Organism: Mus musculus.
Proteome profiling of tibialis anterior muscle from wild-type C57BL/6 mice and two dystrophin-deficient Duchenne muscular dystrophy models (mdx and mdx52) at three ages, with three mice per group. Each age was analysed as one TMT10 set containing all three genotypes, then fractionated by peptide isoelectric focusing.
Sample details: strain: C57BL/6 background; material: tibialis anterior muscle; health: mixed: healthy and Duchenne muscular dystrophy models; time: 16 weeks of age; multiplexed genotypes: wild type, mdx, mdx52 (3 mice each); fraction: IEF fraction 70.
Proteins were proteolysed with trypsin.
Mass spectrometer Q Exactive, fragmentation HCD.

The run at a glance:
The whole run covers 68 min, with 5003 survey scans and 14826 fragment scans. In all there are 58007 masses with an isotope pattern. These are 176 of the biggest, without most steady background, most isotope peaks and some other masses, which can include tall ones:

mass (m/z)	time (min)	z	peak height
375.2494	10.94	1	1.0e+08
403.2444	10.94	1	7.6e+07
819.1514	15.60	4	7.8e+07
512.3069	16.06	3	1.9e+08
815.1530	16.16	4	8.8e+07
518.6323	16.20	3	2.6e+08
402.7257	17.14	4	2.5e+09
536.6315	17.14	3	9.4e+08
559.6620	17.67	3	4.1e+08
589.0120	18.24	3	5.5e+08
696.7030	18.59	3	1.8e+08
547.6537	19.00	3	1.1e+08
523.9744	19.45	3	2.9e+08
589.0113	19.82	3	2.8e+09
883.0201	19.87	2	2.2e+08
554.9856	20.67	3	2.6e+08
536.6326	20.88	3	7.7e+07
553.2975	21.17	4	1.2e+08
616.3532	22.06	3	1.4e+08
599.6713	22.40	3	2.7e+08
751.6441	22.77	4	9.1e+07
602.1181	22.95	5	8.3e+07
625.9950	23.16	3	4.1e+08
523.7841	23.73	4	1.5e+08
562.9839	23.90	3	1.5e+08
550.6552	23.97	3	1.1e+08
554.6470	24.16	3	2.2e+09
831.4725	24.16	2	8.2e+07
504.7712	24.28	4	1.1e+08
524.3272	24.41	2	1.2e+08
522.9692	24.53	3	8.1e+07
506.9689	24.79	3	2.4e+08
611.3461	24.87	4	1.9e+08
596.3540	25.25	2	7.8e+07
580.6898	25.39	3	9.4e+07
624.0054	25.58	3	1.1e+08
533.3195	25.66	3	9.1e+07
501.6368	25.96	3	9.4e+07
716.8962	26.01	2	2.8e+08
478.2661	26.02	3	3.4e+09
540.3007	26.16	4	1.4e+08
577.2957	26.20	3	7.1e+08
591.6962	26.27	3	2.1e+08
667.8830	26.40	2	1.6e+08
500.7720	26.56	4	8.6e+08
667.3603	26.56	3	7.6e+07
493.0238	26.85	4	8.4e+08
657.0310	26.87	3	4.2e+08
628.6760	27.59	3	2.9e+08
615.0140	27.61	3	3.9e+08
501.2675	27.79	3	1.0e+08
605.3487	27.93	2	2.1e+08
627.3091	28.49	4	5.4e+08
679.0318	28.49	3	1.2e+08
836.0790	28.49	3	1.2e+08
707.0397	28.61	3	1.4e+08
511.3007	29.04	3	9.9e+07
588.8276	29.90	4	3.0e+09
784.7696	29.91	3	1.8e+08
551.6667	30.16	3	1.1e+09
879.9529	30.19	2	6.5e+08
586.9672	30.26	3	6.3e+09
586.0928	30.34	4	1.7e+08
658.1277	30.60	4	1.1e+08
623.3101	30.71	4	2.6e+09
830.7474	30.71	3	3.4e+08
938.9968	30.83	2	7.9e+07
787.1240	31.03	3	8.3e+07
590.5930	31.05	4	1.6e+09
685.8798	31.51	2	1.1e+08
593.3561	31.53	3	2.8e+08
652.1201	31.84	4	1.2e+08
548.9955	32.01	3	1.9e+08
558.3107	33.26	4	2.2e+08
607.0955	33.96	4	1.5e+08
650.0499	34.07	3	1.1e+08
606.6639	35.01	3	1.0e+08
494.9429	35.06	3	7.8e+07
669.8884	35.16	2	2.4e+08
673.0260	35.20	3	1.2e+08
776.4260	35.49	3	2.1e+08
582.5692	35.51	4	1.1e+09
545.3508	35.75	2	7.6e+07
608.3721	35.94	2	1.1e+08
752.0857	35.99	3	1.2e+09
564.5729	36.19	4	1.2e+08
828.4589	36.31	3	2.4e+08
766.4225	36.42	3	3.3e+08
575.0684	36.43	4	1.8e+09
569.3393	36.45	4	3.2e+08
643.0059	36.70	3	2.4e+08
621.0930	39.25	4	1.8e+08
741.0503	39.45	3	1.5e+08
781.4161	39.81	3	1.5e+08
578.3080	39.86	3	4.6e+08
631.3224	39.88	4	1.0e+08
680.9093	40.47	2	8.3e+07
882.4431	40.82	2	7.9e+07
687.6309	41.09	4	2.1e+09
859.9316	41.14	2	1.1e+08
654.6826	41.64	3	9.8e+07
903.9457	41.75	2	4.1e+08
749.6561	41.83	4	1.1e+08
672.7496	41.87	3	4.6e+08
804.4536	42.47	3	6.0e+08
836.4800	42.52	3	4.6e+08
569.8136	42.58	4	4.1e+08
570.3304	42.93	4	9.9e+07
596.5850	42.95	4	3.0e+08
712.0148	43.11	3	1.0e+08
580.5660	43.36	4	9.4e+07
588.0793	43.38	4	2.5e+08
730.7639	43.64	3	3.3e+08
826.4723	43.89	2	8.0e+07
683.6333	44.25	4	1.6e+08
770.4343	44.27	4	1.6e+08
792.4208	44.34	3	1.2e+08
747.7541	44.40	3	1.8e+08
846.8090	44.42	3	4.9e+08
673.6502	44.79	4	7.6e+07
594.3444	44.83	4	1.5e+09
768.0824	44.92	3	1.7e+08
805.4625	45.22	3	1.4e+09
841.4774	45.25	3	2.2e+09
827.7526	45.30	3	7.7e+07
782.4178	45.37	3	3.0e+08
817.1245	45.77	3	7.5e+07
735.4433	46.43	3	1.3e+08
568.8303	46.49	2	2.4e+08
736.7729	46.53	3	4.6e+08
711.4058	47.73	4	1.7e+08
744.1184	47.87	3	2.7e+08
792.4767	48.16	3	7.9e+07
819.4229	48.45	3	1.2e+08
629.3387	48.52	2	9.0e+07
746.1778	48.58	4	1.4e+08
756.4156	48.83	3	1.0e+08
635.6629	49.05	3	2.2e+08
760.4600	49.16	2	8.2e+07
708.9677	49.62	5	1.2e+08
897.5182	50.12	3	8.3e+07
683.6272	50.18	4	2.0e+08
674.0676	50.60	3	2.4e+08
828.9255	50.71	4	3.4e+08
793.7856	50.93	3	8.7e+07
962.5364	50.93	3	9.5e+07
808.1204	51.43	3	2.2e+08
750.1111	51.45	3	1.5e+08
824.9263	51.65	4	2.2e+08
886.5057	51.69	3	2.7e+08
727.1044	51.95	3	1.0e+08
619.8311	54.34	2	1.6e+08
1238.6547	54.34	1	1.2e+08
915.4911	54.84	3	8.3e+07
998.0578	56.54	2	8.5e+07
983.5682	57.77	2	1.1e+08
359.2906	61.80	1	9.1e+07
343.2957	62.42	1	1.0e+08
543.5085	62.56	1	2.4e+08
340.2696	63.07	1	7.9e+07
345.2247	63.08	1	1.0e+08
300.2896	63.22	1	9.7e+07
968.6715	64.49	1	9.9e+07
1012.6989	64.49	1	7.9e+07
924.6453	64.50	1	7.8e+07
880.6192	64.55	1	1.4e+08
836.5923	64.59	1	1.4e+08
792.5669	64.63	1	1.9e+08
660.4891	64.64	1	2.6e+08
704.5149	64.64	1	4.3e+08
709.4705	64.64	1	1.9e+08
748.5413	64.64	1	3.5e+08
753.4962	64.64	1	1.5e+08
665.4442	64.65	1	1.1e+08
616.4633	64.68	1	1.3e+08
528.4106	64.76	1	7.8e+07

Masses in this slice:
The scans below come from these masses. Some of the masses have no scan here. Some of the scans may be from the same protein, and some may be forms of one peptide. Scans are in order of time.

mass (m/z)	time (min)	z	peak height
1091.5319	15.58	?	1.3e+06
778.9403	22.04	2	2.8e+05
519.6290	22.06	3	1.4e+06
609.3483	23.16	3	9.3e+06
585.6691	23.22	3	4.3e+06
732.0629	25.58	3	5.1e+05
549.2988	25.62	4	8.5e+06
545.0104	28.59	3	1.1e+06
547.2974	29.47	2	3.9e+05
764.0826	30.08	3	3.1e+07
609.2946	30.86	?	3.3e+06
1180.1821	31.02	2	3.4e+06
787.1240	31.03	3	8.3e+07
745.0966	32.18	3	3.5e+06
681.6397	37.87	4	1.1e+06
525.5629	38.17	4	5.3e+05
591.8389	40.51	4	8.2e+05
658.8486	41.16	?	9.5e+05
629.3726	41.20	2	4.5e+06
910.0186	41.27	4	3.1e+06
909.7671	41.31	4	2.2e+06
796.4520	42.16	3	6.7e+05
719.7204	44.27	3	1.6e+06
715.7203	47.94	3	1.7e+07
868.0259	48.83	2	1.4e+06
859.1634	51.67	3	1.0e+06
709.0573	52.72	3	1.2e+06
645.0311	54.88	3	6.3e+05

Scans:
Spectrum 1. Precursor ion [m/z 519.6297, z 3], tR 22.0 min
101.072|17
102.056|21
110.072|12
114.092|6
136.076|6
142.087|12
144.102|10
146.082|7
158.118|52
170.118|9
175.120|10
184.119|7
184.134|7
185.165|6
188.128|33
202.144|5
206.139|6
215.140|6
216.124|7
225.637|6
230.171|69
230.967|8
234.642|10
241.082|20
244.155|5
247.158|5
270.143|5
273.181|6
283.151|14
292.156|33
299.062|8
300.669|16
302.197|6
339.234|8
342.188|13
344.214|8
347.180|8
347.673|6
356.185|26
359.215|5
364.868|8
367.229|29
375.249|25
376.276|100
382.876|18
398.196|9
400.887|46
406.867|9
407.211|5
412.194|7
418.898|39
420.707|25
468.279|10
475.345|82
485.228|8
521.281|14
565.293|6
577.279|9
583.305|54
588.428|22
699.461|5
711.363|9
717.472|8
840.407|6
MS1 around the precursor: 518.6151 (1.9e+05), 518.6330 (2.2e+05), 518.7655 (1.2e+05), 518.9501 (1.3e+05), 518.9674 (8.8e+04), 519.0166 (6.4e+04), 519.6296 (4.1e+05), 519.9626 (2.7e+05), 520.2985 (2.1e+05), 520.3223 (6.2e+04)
Proposed peptide: [TMT6plex]-HTDQEELVK[TMT6plex] (confidence 0.99)
Fragment annotation: y1 = 376.276 | y2 = 475.345 | intact tag = 230.171 | b3 = 583.305 | b3^2 = 292.156 | b1 = 367.229 | b4^2 = 356.185 | b5^2 = 420.707 | y3 = 588.428 | E immonium = 102.056 | Q immonium = 101.072 | b3-H2O^2 = 283.151 | H immonium = 110.072 | b2 = 468.279 | b2^2 = 234.642 | b4 = 711.363 | y4 = 717.472 | a1 = 339.234 | b4-H2O^2 = 347.180 | b6^2 = 485.228 | b1^2 = 184.119 | b5-NH3^2 = 412.194 | b3-H2O = 565.293 | b2-H2O^2 = 225.637 | b4-NH3^2 = 347.673 | b5 = 840.407 | y4-H2O = 699.461

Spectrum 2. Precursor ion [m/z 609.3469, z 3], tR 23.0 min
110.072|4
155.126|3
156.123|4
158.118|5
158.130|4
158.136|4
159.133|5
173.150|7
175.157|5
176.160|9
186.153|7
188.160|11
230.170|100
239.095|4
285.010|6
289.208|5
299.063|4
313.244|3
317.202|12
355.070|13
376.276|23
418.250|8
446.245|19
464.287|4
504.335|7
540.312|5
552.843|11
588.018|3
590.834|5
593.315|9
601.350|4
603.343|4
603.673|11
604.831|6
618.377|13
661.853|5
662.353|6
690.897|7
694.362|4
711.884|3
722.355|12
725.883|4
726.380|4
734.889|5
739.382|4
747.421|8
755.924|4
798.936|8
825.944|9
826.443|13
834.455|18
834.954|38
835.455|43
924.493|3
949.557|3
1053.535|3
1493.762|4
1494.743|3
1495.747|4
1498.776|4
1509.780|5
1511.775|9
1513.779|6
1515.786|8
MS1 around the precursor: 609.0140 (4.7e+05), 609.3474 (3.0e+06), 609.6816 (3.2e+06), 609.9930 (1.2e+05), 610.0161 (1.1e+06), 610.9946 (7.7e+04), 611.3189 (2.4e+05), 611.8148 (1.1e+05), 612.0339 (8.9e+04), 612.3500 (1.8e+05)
Proposed peptide: [TMT6plex]-SEFEK[TMT6plex]ENQK[TMT6plex] (confidence 0.99)
Fragment annotation: intact tag = 230.170 | y1 = 376.276 | b2 = 446.245 | y3 = 618.377 | b1 = 317.202 | b4 = 722.355 | y5^2 = 552.843 | precursor-NH3^3 = 603.673 | b3 = 593.315 | a2 = 418.250 | y4 = 747.421 | y7^2 = 690.897 | y2 = 504.335 | b6^2 = 604.831 | b7^2+i = 662.353 | b7^2 = 661.853 | b5^2 = 540.312 | a1 = 289.208 | b8^2+i = 726.380 | a4 = 694.362 | y3-NH3 = 601.350 | b8^2 = 725.883 | precursor-H2O^3 = 603.343

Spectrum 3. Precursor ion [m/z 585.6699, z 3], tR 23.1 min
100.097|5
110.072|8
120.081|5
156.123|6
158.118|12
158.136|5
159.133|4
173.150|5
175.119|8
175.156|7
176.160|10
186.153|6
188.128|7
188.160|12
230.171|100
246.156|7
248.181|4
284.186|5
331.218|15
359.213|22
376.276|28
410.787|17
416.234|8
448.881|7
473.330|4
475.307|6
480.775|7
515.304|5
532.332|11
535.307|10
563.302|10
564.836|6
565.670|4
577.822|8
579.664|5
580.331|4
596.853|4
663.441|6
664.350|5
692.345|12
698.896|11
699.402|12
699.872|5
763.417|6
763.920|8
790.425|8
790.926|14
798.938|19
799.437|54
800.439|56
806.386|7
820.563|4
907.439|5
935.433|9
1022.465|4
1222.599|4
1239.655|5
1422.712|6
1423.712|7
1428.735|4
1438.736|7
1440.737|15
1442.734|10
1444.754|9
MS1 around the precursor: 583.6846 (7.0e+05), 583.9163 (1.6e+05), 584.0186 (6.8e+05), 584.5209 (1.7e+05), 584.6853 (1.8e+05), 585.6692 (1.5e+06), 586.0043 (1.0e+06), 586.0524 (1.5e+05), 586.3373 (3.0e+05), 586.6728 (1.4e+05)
Proposed peptide: [TMT6plex]-EGFENESK[TMT6plex]K[TMT6plex] (confidence 0.99)
Fragment annotation: intact tag = 230.171 | y1 = 376.276 | b1 = 359.213 | y3^2 = 410.787 | a1 = 331.218 | y8^2+i = 699.402 | b4 = 692.345 | y5^2 = 532.332 | y8^2 = 698.896 | a3 = 535.307 | b3 = 563.302 | b6 = 935.433 | b2 = 416.234 | b5 = 806.386 | y4^2 = 475.307 | F immonium = 120.081 | a4 = 664.350 | a6 = 907.439 | precursor-H2O^3 = 579.664 | b7 = 1022.465 | y6^2 = 596.853 | y3 = 820.563

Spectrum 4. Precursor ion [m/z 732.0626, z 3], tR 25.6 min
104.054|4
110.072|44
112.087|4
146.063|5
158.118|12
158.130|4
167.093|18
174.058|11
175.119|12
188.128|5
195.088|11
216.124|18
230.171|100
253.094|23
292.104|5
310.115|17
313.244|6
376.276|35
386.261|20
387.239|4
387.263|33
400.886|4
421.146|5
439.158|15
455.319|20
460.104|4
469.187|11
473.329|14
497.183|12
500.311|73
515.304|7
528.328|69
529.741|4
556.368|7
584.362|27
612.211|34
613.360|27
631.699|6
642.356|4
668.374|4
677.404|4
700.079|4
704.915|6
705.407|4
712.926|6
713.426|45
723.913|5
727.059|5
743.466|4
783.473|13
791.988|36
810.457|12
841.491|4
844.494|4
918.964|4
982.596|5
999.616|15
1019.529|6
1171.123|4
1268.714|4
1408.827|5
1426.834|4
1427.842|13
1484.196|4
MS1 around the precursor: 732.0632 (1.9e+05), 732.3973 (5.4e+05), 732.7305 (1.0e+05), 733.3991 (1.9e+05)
Proposed peptide: [Acetyl]-MEGHDPK[TMT6plex]EPEQLRK[TMT6plex] (confidence 0.99)
Fragment annotation: intact tag = 230.171 | y6^2 = 500.311 | H immonium = 110.072 | y9^2 = 791.988 | y1 = 376.276 | b5 = 612.211 | y4^2 = 387.263 | internal-PK[TMT6plex]E = 584.362 | internal-GHD = 310.115 | y6 = 999.616 | internal-EGHD = 439.158 | y9-NH3^2 = 783.473 | internal-PK[TMT6plex]EPE = 810.457 | b4 = 497.183 | a4 = 469.187 | b1 = 174.058 | y6-NH3 = 982.596 | a1 = 146.063 | R-NH3 immonium = 112.087 | y8^2 = 743.466 | M immonium = 104.054

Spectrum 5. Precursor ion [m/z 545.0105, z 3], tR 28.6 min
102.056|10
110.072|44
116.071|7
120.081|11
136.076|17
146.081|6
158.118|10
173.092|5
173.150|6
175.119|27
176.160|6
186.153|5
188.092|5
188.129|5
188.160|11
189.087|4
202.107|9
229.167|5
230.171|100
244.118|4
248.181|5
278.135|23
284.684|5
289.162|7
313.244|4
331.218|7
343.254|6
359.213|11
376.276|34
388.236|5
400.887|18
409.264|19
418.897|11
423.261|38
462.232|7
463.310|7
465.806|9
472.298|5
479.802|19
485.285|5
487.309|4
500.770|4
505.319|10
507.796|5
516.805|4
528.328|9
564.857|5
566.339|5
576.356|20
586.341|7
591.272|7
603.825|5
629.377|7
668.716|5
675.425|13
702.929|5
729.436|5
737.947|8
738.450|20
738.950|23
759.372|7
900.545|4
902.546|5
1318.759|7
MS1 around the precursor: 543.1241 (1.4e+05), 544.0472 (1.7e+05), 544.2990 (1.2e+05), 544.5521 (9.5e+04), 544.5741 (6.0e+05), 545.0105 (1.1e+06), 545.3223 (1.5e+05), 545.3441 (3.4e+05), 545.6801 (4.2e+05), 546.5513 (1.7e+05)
Proposed peptide: [TMT6plex]-EK[TMT6plex]ELVAEK[TMT6plex] (confidence 0.99)
Fragment annotation: intact tag = 230.171 | b3^2 = 423.261 | y1 = 376.276 | y3 = 576.356 | b4^2 = 479.802 | y4 = 675.425 | b1 = 359.213 | y2 = 505.319 | E immonium = 102.056 | a1 = 331.218 | b7^2 = 629.377 | b6^2 = 564.857 | y2-H2O = 487.309

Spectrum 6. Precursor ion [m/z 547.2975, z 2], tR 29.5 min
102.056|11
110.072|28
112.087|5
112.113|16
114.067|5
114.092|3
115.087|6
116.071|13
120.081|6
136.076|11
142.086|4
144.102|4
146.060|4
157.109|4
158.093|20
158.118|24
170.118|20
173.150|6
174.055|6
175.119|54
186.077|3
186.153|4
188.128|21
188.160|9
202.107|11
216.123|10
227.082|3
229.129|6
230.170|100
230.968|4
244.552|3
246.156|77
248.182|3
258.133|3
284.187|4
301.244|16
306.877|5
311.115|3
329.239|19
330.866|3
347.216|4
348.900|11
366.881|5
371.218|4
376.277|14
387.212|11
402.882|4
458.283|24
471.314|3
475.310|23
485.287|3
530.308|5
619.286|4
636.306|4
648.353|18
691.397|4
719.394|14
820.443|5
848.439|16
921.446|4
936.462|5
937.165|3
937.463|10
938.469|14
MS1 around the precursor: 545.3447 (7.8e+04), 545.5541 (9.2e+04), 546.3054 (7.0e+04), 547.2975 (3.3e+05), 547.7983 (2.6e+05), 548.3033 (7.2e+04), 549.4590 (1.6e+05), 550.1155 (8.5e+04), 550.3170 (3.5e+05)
Proposed peptide: [TMT6plex]-VEW[Trp->Kynurenin]AEAR (confidence 0.90)
Fragment annotation: intact tag = 230.170 | y2 = 246.156 | y1 = 175.119 | b2 = 458.283 | y1-NH3 = 158.093 | b1 = 329.239 | b3 = 648.353 | b5 = 848.439 | a1 = 301.244 | b4 = 719.394 | E immonium = 102.056 | y2-NH3 = 229.129 | a5 = 820.443 | R-NH3 immonium = 112.087 | y1-H2O = 157.109 | y5-NH3 = 619.286 | a4 = 691.397 | y5 = 636.306

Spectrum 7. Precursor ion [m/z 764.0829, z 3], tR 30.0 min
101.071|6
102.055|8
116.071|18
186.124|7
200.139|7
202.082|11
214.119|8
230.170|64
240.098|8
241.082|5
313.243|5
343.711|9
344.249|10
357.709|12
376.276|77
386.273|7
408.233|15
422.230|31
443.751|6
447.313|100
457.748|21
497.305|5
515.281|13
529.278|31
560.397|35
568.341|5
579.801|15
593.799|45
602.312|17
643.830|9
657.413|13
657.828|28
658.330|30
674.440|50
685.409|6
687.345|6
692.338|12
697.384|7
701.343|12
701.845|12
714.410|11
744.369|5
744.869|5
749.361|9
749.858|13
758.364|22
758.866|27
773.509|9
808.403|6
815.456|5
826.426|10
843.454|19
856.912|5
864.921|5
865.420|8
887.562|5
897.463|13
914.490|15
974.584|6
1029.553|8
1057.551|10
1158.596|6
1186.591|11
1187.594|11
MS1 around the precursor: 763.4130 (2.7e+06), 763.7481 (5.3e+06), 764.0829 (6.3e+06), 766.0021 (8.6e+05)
Proposed peptide: [TMT6plex]-RQAEEAE[Methyl]EQANTNLSK[TMT6plex] (confidence 0.90)
Fragment annotation: y1 = 376.276 | intact tag = 230.170 | b8^2 = 593.799 | b7^2 = 529.278 | b5^2 = 422.230 | b9^2+i = 658.330 | b9^2 = 657.828 | b6^2 = 457.748 | b5 = 843.454 | b6 = 914.490 | b6-NH3 = 897.463 | b4^2 = 357.709 | b8+i = 1187.594 | b4 = 714.410 | b8 = 1186.591 | b5-NH3 = 826.426 | b7 = 1057.551 | a7 = 1029.553 | E immonium = 102.055 | b1 = 386.273 | b4-NH3 = 697.384 | Q immonium = 101.071 | a8 = 1158.596 | b3-NH3 = 568.341 | b2-NH3 = 497.305 | a5 = 815.456

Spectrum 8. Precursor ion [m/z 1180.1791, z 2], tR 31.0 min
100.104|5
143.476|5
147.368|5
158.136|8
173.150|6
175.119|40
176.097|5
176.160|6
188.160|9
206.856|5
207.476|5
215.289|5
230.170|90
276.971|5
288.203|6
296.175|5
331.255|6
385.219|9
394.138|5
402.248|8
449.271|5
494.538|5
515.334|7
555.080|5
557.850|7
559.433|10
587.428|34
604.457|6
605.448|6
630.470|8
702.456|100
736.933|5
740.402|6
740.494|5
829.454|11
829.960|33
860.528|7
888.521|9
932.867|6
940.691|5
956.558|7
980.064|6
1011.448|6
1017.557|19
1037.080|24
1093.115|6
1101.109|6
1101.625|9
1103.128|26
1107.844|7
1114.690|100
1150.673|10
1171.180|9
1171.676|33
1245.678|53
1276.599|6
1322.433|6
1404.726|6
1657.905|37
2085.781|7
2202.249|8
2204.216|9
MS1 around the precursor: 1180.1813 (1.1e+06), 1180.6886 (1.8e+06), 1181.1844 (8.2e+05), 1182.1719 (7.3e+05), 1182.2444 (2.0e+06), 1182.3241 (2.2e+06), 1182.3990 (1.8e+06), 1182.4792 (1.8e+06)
Proposed peptide: [TMT6plex]-K[TMT6plex]DGEEIDK[TMT6plex]NQINIR (confidence 0.99)
Fragment annotation: y7 = 1114.690 | b2 = 702.456 | intact tag = 230.170 | b7 = 1245.678 | y1 = 175.119 | y12 = 1657.905 | b1 = 587.428 | precursor-NH3^2 = 1171.676 | b5 = 1017.557 | y12^2 = 829.454 | a1 = 559.433 | precursor-H2O^2 = 1171.180 | b4 = 888.521 | y3-NH3 = 385.219 | y3 = 402.248 | y7^2 = 557.850 | a4 = 860.528 | y4 = 515.334 | y6-NH3 = 740.402 | y2 = 288.203 | b13^2 = 1093.115

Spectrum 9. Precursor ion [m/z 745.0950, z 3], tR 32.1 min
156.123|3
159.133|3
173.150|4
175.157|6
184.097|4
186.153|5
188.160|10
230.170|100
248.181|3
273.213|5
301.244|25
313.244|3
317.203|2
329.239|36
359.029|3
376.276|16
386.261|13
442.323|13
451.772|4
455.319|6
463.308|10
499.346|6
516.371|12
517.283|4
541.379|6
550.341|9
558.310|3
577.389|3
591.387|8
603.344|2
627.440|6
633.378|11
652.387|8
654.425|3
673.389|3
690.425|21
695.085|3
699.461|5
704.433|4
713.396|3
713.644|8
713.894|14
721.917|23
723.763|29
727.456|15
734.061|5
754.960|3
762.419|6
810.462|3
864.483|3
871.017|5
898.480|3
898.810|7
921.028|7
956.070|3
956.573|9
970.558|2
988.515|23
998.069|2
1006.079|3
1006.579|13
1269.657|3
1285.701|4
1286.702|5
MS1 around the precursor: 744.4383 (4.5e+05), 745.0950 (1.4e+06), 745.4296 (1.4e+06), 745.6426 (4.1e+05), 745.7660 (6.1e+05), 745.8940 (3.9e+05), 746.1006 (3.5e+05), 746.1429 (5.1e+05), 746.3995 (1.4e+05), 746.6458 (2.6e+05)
Proposed peptide: [TMT6plex]-VLGK[Succinyl]PK[TMT6plex]PEEM[Oxidation]SSK[TMT6plex] (confidence 0.80)
Fragment annotation: intact tag = 230.170 | b1 = 329.239 | precursor-CH4SO^3 = 723.763 | a1 = 301.244 | y7-CH4SO = 988.515 | y1 = 376.276 | b4 = 727.456 | b2 = 442.323 | y4-CH4SO = 633.378 | y2 = 463.308 | y3 = 550.341 | b6^2 = 591.387 | b3 = 499.346 | y5-CH4SO = 762.419 | a4 = 699.461 | b8^2 = 704.433 | internal-PK[TMT6plex]PEE = 810.462

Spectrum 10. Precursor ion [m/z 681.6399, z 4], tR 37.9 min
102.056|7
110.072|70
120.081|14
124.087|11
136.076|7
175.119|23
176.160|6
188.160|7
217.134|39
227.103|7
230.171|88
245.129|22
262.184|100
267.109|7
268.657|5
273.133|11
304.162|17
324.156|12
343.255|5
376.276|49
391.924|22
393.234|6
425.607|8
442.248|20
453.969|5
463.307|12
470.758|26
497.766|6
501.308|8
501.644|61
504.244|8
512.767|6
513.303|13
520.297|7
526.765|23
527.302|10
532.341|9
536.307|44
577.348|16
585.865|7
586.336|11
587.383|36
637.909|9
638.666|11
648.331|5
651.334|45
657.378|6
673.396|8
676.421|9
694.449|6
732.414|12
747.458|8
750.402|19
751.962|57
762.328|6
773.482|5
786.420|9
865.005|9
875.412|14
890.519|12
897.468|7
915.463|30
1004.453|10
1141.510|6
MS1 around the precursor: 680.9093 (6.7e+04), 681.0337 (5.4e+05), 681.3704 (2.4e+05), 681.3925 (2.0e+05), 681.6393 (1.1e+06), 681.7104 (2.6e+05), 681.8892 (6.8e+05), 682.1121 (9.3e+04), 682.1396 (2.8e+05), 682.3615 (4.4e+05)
Proposed peptide: [TMT6plex]-K[TMT6plex]K[TMT6plex]NDTLDPEPFVDC[Carbamidomethyl]K[TMT6plex] selected as M+1 (confidence 0.99)
Fragment annotation: intact tag = 230.171 | b7^3 = 501.644 | b7^2 = 751.962 | y1 = 376.276 | y3 = 651.334 | y2 = 536.307 | b4^2 = 587.383 | b4^3 = 391.924 | y4 = 750.402 | F immonium = 120.081 | internal-PEP = 324.156 | b9^2 = 865.005 | b5^2 = 637.909 | b5^3 = 425.607 | E immonium = 102.056 | y5 = 897.468 | b6^2 = 694.449 | y6^2 = 497.766 | y2^2 = 268.657

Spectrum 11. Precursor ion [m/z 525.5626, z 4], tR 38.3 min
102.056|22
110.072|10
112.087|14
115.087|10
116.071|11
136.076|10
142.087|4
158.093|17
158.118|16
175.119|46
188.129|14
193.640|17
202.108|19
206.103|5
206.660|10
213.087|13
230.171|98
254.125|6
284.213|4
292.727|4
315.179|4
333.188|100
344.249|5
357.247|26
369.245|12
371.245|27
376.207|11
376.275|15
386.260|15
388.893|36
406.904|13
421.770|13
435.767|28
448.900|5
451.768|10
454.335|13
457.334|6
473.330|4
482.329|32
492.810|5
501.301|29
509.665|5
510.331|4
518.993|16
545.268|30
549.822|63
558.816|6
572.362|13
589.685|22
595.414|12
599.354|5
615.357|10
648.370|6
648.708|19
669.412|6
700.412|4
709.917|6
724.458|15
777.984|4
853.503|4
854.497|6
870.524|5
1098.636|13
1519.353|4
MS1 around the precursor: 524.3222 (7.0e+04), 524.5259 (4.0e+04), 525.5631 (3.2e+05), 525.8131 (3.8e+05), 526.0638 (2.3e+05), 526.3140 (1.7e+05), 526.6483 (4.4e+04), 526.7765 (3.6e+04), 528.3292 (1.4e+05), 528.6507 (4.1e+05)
Proposed peptide: [TMT6plex]-RIIEELDVK[TMT6plex]PDGTR (confidence 0.99)
Fragment annotation: y3 = 333.188 | intact tag = 230.171 | b7^2 = 549.822 | y1 = 175.119 | b2-NH3 = 482.329 | y5 = 545.268 | y7^2 = 501.301 | b5^2 = 435.767 | b4^2 = 371.245 | b11^3 = 589.685 | E immonium = 102.056 | b1^2 = 193.640 | y1-NH3 = 158.093 | b9^3 = 518.993 | b4-NH3 = 724.458 | R-NH3 immonium = 112.087 | internal-PD = 213.087 | internal-DVK[TMT6plex] = 572.362 | b7 = 1098.636 | b3-NH3 = 595.414 | y9^2 = 615.357 | y6^2 = 451.768 | internal-DVK[TMT6plex]P = 669.412 | internal-VK[TMT6plex] = 457.334 | y8^2 = 558.816 | b8^2 = 599.354 | b5 = 870.524 | precursor^3 = 700.412 | y3-H2O = 315.179 | b5-NH3 = 853.503 | b9^2 = 777.984

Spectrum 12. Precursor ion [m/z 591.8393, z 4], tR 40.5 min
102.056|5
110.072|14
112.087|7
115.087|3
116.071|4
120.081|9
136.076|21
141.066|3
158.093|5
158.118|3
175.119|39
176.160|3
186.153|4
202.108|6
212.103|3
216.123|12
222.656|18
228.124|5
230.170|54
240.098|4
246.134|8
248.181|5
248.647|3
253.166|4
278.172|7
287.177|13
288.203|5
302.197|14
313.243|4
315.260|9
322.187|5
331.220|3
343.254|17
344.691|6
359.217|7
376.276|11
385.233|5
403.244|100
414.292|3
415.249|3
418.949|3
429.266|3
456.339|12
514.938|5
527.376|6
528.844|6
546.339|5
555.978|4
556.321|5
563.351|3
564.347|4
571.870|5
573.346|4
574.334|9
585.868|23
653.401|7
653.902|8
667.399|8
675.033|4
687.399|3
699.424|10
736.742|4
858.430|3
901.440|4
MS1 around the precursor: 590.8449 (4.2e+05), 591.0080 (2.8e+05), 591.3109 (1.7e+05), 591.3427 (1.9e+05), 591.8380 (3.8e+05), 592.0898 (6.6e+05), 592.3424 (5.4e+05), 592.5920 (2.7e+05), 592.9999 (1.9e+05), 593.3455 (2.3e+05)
Proposed peptide: [TMT6plex]-ILAGDK[TMT6plex]NYITEDELRR (confidence 0.99)
Fragment annotation: intact tag = 230.170 | y1 = 175.119 | b7^2 = 585.868 | Y immonium = 136.076 | y3^2 = 222.656 | b1 = 343.254 | y4^2 = 287.177 | b2 = 456.339 | b5 = 699.424 | a1 = 315.260 | b8^2 = 667.399 | y4-H2O^2 = 278.172 | R-NH3 immonium = 112.087 | b6^2 = 528.844 | b3 = 527.376 | y5^2 = 344.691 | y4-NH3 = 556.321 | E immonium = 102.056 | y1-NH3 = 158.093 | y11^3 = 555.978 | y4 = 573.346 | y7-NH3 = 901.440 | y2 = 331.220

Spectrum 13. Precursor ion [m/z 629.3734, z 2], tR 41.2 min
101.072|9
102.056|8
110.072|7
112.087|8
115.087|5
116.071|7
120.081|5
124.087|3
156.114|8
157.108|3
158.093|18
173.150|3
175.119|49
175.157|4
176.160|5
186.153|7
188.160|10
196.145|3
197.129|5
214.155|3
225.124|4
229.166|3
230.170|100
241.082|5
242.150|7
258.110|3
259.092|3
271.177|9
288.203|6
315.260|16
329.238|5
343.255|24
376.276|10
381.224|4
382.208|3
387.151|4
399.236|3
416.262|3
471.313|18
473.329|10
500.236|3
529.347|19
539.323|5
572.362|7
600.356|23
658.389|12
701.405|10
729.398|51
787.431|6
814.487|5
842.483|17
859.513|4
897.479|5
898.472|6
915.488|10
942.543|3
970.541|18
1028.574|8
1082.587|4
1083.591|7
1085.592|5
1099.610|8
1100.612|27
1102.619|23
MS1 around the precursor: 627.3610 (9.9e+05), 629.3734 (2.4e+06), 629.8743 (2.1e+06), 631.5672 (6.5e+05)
Proposed peptide: [TMT6plex]-LQEEIQLR (confidence 0.99)
Fragment annotation: intact tag = 230.170 | b4 = 729.398 | y1 = 175.119 | b1 = 343.255 | b3 = 600.356 | y4 = 529.347 | b6 = 970.541 | y1-NH3 = 158.093 | b2 = 471.313 | b5 = 842.483 | a1 = 315.260 | y5 = 658.389 | y7 = 915.488 | a4 = 701.405 | Q immonium = 101.072 | y2-NH3 = 271.177 | R-NH3 immonium = 112.087 | E immonium = 102.056 | internal-IQ = 242.150 | a3 = 572.362 | y2 = 288.203 | y6 = 787.431 | y7-NH3 = 898.472 | internal-EE-H2O = 241.082 | a5 = 814.487 | y7-H2O = 897.479 | internal-QEE = 387.151 | a6 = 942.543 | internal-EE = 259.092 | internal-QE = 258.110 | y3 = 416.262 | y3-NH3 = 399.236 | internal-QEEI = 500.236 | y1-H2O = 157.108 | internal-IQ-CO = 214.155

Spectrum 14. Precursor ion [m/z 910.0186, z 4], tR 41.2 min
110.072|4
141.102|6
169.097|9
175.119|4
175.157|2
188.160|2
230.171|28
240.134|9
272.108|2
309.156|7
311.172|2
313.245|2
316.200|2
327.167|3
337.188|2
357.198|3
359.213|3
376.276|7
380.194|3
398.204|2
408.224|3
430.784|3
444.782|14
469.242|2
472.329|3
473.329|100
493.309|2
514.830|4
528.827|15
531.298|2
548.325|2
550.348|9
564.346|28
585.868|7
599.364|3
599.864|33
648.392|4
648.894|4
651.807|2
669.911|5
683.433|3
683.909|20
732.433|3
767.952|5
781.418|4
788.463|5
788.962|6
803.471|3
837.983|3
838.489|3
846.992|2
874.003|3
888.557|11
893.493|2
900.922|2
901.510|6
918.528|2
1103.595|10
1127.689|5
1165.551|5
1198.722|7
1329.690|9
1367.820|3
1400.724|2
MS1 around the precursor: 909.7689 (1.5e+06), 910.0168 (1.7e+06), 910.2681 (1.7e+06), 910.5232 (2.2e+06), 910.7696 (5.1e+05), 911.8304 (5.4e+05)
Proposed peptide: [TMT6plex]-ETAK[TMT6plex]PAAAPAPAASAAPEPLK[TMT6plex]DSAFDPK[TMT6plex] selected as M+1 (confidence 0.99)
Fragment annotation: y2 = 473.329 | b8^2 = 599.864 | intact tag = 230.171 | b7^2 = 564.346 | b10^2 = 683.909 | b6^2 = 528.827 | b4^2 = 444.782 | b4 = 888.557 | internal-PA = 169.097 | internal-PAA = 240.134 | b8 = 1198.722 | y1 = 376.276 | y12^2 = 901.510 | y10^2+i = 788.962 | internal-PA-CO = 141.102 | b7 = 1127.689 | y10^2 = 788.463 | b12^2 = 767.952 | b9^2+i = 648.894 | b9^2 = 648.392 | b1 = 359.213 | b14-H2O^2+i = 838.489 | internal-PAAS = 327.167 | b13^2 = 803.471 | b14-H2O^2 = 837.983 | internal-PAAAP = 408.224 | internal-PLK[TMT6plex]D = 683.433 | b11^2 = 732.433 | b14^2 = 846.992 | y6 = 893.493 | internal-PAASA = 398.204 | internal-APAP = 337.188 | internal-PAAA = 311.172 | b3 = 531.298 | internal-PAASAA = 469.242 | b5^2 = 493.309

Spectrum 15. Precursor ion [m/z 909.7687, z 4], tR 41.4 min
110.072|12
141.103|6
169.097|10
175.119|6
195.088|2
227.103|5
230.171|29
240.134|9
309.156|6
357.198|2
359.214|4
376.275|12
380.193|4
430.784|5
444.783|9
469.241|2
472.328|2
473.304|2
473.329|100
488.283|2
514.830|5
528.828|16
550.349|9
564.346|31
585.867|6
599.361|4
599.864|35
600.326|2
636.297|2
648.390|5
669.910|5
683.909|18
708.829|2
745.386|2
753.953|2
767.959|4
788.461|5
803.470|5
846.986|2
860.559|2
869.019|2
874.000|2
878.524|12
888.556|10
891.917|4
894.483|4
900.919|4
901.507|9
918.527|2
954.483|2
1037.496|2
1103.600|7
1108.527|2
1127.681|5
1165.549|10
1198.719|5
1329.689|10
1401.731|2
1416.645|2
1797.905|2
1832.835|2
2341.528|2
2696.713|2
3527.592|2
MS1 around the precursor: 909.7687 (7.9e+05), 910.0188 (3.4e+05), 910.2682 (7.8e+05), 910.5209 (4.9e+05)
Proposed peptide: [TMT6plex]-ETAK[TMT6plex]PAAAPAPAASAAPEPLK[TMT6plex]DSAFDPK[TMT6plex] (confidence 0.99)
Fragment annotation: y2 = 473.329 | b8^2 = 599.864 | b7^2 = 564.346 | intact tag = 230.171 | b10^2 = 683.909 | b6^2 = 528.828 | y1 = 376.275 | b4 = 888.556 | internal-PA = 169.097 | b4^2 = 444.783 | internal-PAA = 240.134 | y12^2 = 901.507 | internal-PA-CO = 141.103 | b9^2 = 648.390 | b7 = 1127.681 | b8 = 1198.719 | y10^2 = 788.461 | internal-PE = 227.103 | b13^2 = 803.470 | b1 = 359.214 | b12^2 = 767.959 | a4 = 860.559 | b14^2 = 846.986 | internal-PAASAA = 469.241 | b15-NH3^2 = 874.000

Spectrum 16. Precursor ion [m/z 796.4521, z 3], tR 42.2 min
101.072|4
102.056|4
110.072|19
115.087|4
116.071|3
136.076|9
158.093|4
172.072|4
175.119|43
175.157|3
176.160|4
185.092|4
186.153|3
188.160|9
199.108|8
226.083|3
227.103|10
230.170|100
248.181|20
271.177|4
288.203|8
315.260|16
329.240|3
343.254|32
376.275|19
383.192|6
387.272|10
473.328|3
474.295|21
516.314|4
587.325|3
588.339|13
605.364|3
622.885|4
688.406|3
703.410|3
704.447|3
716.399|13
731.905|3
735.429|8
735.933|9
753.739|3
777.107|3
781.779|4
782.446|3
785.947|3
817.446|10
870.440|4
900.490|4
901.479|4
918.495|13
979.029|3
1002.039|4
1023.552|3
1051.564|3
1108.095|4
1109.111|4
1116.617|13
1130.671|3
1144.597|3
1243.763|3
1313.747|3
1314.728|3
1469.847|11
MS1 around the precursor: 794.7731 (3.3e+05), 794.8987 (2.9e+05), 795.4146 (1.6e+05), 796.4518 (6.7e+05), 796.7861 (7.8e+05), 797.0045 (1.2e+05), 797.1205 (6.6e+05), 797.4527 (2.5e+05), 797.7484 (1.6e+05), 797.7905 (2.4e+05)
Proposed peptide: [TMT6plex]-LMNQTTPEIQK[TMT6plex]EEVIR (confidence 0.99)
Fragment annotation: intact tag = 230.170 | y1 = 175.119 | b1 = 343.254 | b2 = 474.295 | a1 = 315.260 | b6 = 918.495 | b3 = 588.339 | b4 = 716.399 | y10 = 1469.847 | y3 = 387.272 | b5 = 817.446 | internal-PE = 227.103 | y10^2+i = 735.933 | y10^2 = 735.429 | y2 = 288.203 | internal-TP = 199.108 | y1-NH3 = 158.093 | Q immonium = 101.072 | y4 = 516.314 | E immonium = 102.056 | y2-NH3 = 271.177 | y8 = 1243.763 | a4 = 688.406 | y7 = 1130.671 | b8 = 1144.597 | y11^2 = 785.947

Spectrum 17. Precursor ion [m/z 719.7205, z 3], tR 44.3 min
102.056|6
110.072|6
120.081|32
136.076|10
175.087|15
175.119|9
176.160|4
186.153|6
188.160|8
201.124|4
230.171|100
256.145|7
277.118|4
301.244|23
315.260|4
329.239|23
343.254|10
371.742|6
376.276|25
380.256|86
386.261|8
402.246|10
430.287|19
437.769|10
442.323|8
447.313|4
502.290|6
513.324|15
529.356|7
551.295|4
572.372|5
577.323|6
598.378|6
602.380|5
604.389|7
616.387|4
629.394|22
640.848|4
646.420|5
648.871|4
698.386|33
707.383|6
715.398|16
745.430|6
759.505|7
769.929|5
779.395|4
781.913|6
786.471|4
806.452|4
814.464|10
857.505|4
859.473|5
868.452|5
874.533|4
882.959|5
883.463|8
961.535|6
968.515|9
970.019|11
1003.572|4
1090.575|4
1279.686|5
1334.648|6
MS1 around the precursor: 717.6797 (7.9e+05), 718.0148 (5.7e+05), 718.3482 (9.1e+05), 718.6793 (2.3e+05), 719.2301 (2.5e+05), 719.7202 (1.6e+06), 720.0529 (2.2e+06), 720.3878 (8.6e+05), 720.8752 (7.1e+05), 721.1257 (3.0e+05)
Proposed peptide: [TMT6plex]-VTM[Oxidation]W[Oxidation]VFEEDIGGRK[TMT6plex] (confidence 0.90)
Fragment annotation: intact tag = 230.171 | y5^2 = 380.256 | precursor-CH4SO^3 = 698.386 | F immonium = 120.081 | y1 = 376.276 | b1 = 329.239 | a1 = 301.244 | y4-NH3 = 629.394 | b2 = 430.287 | b4-CH4SO = 715.398 | b3-CH4SO = 513.324 | y6^2 = 437.769 | b5-CH4SO = 814.464 | y5 = 759.505 | y5-NH3^2 = 371.742 | y11-H2O^2 = 781.913 | y7^2 = 502.290 | E immonium = 102.056 | b9-CH4SO = 1334.648 | b6-CH4SO = 961.535 | b3 = 577.323 | y4 = 646.420 | y9 = 1279.686 | y3-NH3 = 572.372 | y6 = 874.533 | internal-FE = 277.118 | y7 = 1003.572 | y6-NH3 = 857.505 | b4 = 779.395 | b7-CH4SO = 1090.575

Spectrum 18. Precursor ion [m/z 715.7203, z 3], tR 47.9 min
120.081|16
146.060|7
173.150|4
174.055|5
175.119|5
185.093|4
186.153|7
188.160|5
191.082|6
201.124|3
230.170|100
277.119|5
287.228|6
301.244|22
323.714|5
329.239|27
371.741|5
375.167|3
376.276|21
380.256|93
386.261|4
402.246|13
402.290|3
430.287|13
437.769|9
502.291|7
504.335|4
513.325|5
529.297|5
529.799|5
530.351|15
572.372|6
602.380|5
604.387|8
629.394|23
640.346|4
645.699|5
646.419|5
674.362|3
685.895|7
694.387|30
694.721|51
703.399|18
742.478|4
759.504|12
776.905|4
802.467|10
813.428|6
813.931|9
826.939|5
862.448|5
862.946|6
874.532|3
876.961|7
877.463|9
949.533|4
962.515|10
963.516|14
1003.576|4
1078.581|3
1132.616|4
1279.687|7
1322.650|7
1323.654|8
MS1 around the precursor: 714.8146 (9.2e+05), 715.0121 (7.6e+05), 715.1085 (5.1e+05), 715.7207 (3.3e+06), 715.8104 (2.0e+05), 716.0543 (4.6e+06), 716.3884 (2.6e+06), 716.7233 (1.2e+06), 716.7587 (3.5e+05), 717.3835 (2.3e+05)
Compared with scan 17, the neutral mass is about 12.00 Da lighter. Recurring here: that scan's y4, y5, y5^2, y6, y6^2, y7, y7^2 and y9.
Proposed peptide: [TMT6plex]-VTM[Oxidation]W[Trp->Kynurenin]VFEEDIGGRK[TMT6plex] (confidence 0.90)
Fragment annotation: intact tag = 230.170 | y5^2 = 380.256 | precursor-CH4SO^3+i = 694.721 | precursor-CH4SO^3 = 694.387 | b1 = 329.239 | y4-NH3 = 629.394 | a1 = 301.244 | y1 = 376.276 | b4-CH4SO = 703.399 | F immonium = 120.081 | b2 = 430.287 | y5 = 759.504 | b5-CH4SO = 802.467 | y6^2 = 437.769 | b9-CH4SO+i = 1323.654 | b9-CH4SO = 1322.650 | y7^2 = 502.291 | y9 = 1279.687 | y3-NH3 = 572.372 | b3-CH4SO = 513.325 | y5-NH3^2 = 371.741 | y4 = 646.419 | y4^2 = 323.714 | b6-CH4SO = 949.533 | y5-NH3 = 742.478 | y9^2 = 640.346 | y7 = 1003.576 | y8 = 1132.616 | a2 = 402.290 | b7-CH4SO = 1078.581 | y6 = 874.532

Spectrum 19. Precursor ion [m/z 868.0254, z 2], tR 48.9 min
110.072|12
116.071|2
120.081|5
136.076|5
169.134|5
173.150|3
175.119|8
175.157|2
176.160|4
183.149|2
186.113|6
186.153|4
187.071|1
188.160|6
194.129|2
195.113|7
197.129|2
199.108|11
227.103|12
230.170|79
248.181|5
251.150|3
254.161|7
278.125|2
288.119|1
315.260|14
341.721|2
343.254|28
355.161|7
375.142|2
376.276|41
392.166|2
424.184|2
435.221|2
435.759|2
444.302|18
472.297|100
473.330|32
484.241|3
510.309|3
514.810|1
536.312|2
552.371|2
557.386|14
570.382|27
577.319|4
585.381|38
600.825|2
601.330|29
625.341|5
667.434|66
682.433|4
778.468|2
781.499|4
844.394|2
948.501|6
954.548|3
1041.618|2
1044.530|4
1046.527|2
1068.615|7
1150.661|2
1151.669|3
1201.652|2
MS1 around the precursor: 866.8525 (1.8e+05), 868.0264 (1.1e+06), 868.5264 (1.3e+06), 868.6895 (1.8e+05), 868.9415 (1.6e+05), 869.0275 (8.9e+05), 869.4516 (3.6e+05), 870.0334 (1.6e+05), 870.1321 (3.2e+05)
Proposed peptide: [TMT6plex]-LEIPVTGEPPPK[TMT6plex] (confidence 0.99)
Fragment annotation: b2 = 472.297 | intact tag = 230.170 | y4 = 667.434 | y1 = 376.276 | b3 = 585.381 | y2 = 473.330 | b1 = 343.254 | y3 = 570.382 | a2 = 444.302 | a3 = 557.386 | a1 = 315.260 | internal-EP = 227.103 | internal-EP-CO = 199.108 | internal-PP = 195.113 | b8 = 1068.615 | internal-PV-CO = 169.134 | b4 = 682.433 | b5 = 781.499 | internal-PVTGE = 484.241 | y7 = 954.548 | y9 = 1150.661 | internal-PV = 197.129 | y5-H2O = 778.468 | y3-H2O = 552.371 | internal-TGE = 288.119 | internal-GE = 187.071

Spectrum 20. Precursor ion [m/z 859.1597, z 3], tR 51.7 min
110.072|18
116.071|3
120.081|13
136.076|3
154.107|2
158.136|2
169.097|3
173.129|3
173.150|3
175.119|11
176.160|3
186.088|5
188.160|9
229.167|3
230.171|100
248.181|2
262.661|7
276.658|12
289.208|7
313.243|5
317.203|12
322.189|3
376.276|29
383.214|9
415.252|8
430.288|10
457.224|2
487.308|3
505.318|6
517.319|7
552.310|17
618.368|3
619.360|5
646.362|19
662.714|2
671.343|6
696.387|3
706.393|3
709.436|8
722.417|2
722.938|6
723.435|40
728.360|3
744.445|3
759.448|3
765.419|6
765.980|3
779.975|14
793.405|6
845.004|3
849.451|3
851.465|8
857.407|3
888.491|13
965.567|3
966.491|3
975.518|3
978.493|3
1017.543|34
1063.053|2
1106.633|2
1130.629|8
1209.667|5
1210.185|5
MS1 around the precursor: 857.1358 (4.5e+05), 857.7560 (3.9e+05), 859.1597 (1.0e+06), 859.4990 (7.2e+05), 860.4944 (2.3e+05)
Proposed peptide: [TMT6plex]-SLSELESLK[TMT6plex]LPAE[Methyl]SNEK[TMT6plex] (confidence 0.90)
Fragment annotation: intact tag = 230.171 | b9^2 = 723.435 | y7 = 1017.543 | y1 = 376.276 | b4 = 646.362 | b10^2 = 779.975 | b6 = 888.491 | b1 = 317.203 | b2 = 430.288 | y8 = 1130.629 | b3 = 517.319 | a1 = 289.208 | y2 = 505.318 | y3 = 619.360 | b7 = 975.518 | b5 = 759.448 | y5 = 849.451 | y4 = 706.393 | a4 = 618.368 | y9^2 = 744.445 | internal-PA = 169.097 | y13^2 = 965.567 | y2-H2O = 487.308

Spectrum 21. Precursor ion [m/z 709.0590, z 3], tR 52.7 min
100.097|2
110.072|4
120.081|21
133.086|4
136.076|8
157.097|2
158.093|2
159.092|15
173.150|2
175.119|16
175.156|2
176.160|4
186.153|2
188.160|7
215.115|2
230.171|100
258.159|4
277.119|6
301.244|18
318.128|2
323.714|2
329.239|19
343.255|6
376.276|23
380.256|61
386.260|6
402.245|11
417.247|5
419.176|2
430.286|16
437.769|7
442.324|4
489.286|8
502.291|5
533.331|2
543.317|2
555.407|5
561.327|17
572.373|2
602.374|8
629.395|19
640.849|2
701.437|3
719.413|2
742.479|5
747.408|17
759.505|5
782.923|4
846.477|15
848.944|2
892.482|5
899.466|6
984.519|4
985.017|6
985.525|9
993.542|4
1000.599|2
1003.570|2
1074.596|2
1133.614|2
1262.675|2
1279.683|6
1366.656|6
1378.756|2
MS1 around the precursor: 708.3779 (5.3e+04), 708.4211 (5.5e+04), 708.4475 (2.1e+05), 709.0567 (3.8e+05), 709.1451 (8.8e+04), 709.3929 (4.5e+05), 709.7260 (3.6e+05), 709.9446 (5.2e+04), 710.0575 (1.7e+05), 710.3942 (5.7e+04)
Against scan 17, this peptide measures about 31.98 Da lighter. The peaks in common include that scan's b2, y1, y5, y5^2, y6^2, y7, y7^2 and y9. Moved by the same mass: scan 17's b4 to 747.408.
Proposed peptide: [TMT6plex]-VTMWVFEEDIGGRK[TMT6plex] (confidence 0.99)
Fragment annotation: intact tag = 230.171 | y5^2 = 380.256 | y1 = 376.276 | F immonium = 120.081 | b1 = 329.239 | y4-NH3 = 629.395 | a1 = 301.244 | b3 = 561.327 | b4 = 747.408 | b2 = 430.286 | W immonium = 159.092 | b5 = 846.477 | y6^2 = 437.769 | y9 = 1279.683 | internal-FE = 277.119 | b9 = 1366.656 | y7^2 = 502.291 | y5 = 759.505 | y5-NH3 = 742.479 | b6 = 993.542 | y11^2 = 782.923 | a3 = 533.331 | a4 = 719.413 | b3-H2O = 543.317 | y10 = 1378.756 | y4^2 = 323.714 | internal-TMW = 419.176 | y7 = 1003.570 | y3-NH3 = 572.373 | internal-MW = 318.128

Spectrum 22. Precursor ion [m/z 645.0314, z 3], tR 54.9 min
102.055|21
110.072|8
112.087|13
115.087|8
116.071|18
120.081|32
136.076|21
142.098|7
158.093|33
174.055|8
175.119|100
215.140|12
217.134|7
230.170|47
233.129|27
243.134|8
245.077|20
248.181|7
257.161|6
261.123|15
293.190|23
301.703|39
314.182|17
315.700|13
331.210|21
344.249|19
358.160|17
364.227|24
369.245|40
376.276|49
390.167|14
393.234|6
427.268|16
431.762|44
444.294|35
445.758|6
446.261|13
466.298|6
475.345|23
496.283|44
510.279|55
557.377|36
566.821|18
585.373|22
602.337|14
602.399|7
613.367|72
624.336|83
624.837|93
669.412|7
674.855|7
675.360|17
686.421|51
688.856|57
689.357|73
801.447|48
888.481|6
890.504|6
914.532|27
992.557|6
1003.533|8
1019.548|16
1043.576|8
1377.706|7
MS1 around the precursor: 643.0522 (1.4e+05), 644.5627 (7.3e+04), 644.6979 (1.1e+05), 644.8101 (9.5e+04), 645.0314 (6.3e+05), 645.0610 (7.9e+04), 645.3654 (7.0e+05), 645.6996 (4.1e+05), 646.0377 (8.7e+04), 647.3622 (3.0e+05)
Proposed peptide: [TMT6plex]-RPFPYEIDEILGVR (confidence 0.99)
Fragment annotation: y1 = 175.119 | b8^2+i = 624.837 | b8^2 = 624.336 | b9^2+i = 689.357 | b3-NH3 = 613.367 | b9^2 = 688.856 | b6^2 = 510.279 | y6 = 686.421 | y7 = 801.447 | intact tag = 230.170 | y5 = 557.377 | y4 = 444.294 | y1-NH3 = 158.093 | F immonium = 120.081 | y8 = 914.532 | internal-PY-CO = 233.129 | b4^2 = 364.227 | Y immonium = 136.076 | y3 = 331.210 | E immonium = 102.055 | internal-DE = 245.077 | b7^2 = 566.821 | y3-NH3 = 314.182 | internal-EID = 358.160 | b6 = 1019.548 | y4-NH3 = 427.268 | internal-PY = 261.123 | internal-PYE = 390.167 | b3^2 = 315.700 | R-NH3 immonium = 112.087 | internal-EI-CO = 215.140 | internal-EI = 243.134 | y9 = 1043.576 | a3 = 602.399 | y2-NH3 = 257.161 | b5 = 890.504 | b5^2 = 445.758 | b2-NH3 = 466.298

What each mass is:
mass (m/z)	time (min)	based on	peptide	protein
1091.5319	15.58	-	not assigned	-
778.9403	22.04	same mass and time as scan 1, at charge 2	[TMT6plex]-HTDQEELVK[TMT6plex]	Col6a3
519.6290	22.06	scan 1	[TMT6plex]-HTDQEELVK[TMT6plex]	Col6a3
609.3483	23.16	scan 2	[TMT6plex]-SEFEK[TMT6plex]ENQK[TMT6plex]	Eea1
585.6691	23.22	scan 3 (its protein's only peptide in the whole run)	[TMT6plex]-EGFENESK[TMT6plex]K[TMT6plex]	Gbp2 (rests on one peptide)
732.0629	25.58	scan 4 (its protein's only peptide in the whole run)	[Acetyl]-MEGHDPK[TMT6plex]EPEQLRK[TMT6plex]	Heterogeneous nuclear ribonucleoprotein A3 (B2RXM2) (rests on one peptide)
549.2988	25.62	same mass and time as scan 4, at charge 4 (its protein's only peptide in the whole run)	[Acetyl]-MEGHDPK[TMT6plex]EPEQLRK[TMT6plex]	Heterogeneous nuclear ribonucleoprotein A3 (B2RXM2) (rests on one peptide)
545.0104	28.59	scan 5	[TMT6plex]-EK[TMT6plex]ELVAEK[TMT6plex]	Eea1
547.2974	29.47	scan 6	[TMT6plex]-VEW[Trp->Kynurenin]AEAR	Cpt1b
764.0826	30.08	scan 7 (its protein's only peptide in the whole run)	[TMT6plex]-RQAEEAE[Methyl]EQANTNLSK[TMT6plex]	Myh7 (or a close relative) (rests on one peptide)
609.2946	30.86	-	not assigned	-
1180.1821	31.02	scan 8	[TMT6plex]-K[TMT6plex]DGEEIDK[TMT6plex]NQINIR	Mybpc1
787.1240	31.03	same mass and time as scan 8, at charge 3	[TMT6plex]-K[TMT6plex]DGEEIDK[TMT6plex]NQINIR	Mybpc1
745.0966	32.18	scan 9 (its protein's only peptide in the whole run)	[TMT6plex]-VLGK[Succinyl]PK[TMT6plex]PEEM[Oxidation]SSK[TMT6plex] (uncertain)	Myl4, if the peptide is right (rests on one peptide)
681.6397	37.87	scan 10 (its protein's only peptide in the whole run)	[TMT6plex]-K[TMT6plex]K[TMT6plex]NDTLDPEPFVDC[Carbamidomethyl]K[TMT6plex] selected as M+1	Crebbp (rests on one peptide)
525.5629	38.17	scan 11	[TMT6plex]-RIIEELDVK[TMT6plex]PDGTR	Col6a3
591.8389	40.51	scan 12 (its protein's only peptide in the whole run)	[TMT6plex]-ILAGDK[TMT6plex]NYITEDELRR	Actn1 (rests on one peptide)
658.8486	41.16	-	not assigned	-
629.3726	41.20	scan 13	[TMT6plex]-LQEEIQLR	Des
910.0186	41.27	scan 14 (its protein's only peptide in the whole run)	[TMT6plex]-ETAK[TMT6plex]PAAAPAPAASAAPEPLK[TMT6plex]DSAFDPK[TMT6plex] selected as M+1	a variant or close relative of Myl4 (rests on one peptide)
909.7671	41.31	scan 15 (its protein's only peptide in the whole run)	[TMT6plex]-ETAK[TMT6plex]PAAAPAPAASAAPEPLK[TMT6plex]DSAFDPK[TMT6plex]	a variant or close relative of Myl4 (rests on one peptide)
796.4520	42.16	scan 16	[TMT6plex]-LMNQTTPEIQK[TMT6plex]EEVIR	Xirp2
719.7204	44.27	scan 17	[TMT6plex]-VTM[Oxidation]W[Oxidation]VFEEDIGGRK[TMT6plex]	Gpd1
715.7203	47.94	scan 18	[TMT6plex]-VTM[Oxidation]W[Trp->Kynurenin]VFEEDIGGRK[TMT6plex]	Gpd1
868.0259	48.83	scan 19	[TMT6plex]-LEIPVTGEPPPK[TMT6plex]	Mybpc1
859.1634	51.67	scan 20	[TMT6plex]-SLSELESLK[TMT6plex]LPAE[Methyl]SNEK[TMT6plex]	Osbp
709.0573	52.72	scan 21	[TMT6plex]-VTMWVFEEDIGGRK[TMT6plex]	Gpd1
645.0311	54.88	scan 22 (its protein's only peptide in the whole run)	[TMT6plex]-RPFPYEIDEILGVR	Armcx2 (rests on one peptide)

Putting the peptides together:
- Scans 1 and 11: 2 peptides of Collagen alpha-3(VI) chain (Col6a3, E9PWQ3). These scans cover residues 860-873 and 1369-1377 of its 3284 residues.
- Scans 2 and 5: 2 peptides of Early endosome antigen 1 (Eea1, Q8BL66). These scans cover residues 874-882 and 1116-1123 of its 1411 residues.
- Scans 8 and 19: 2 peptides of Myosin-binding protein C, slow-type (Mybpc1, Q6P6L5). These scans cover residues 546-557 and 858-871 of its 1124 residues.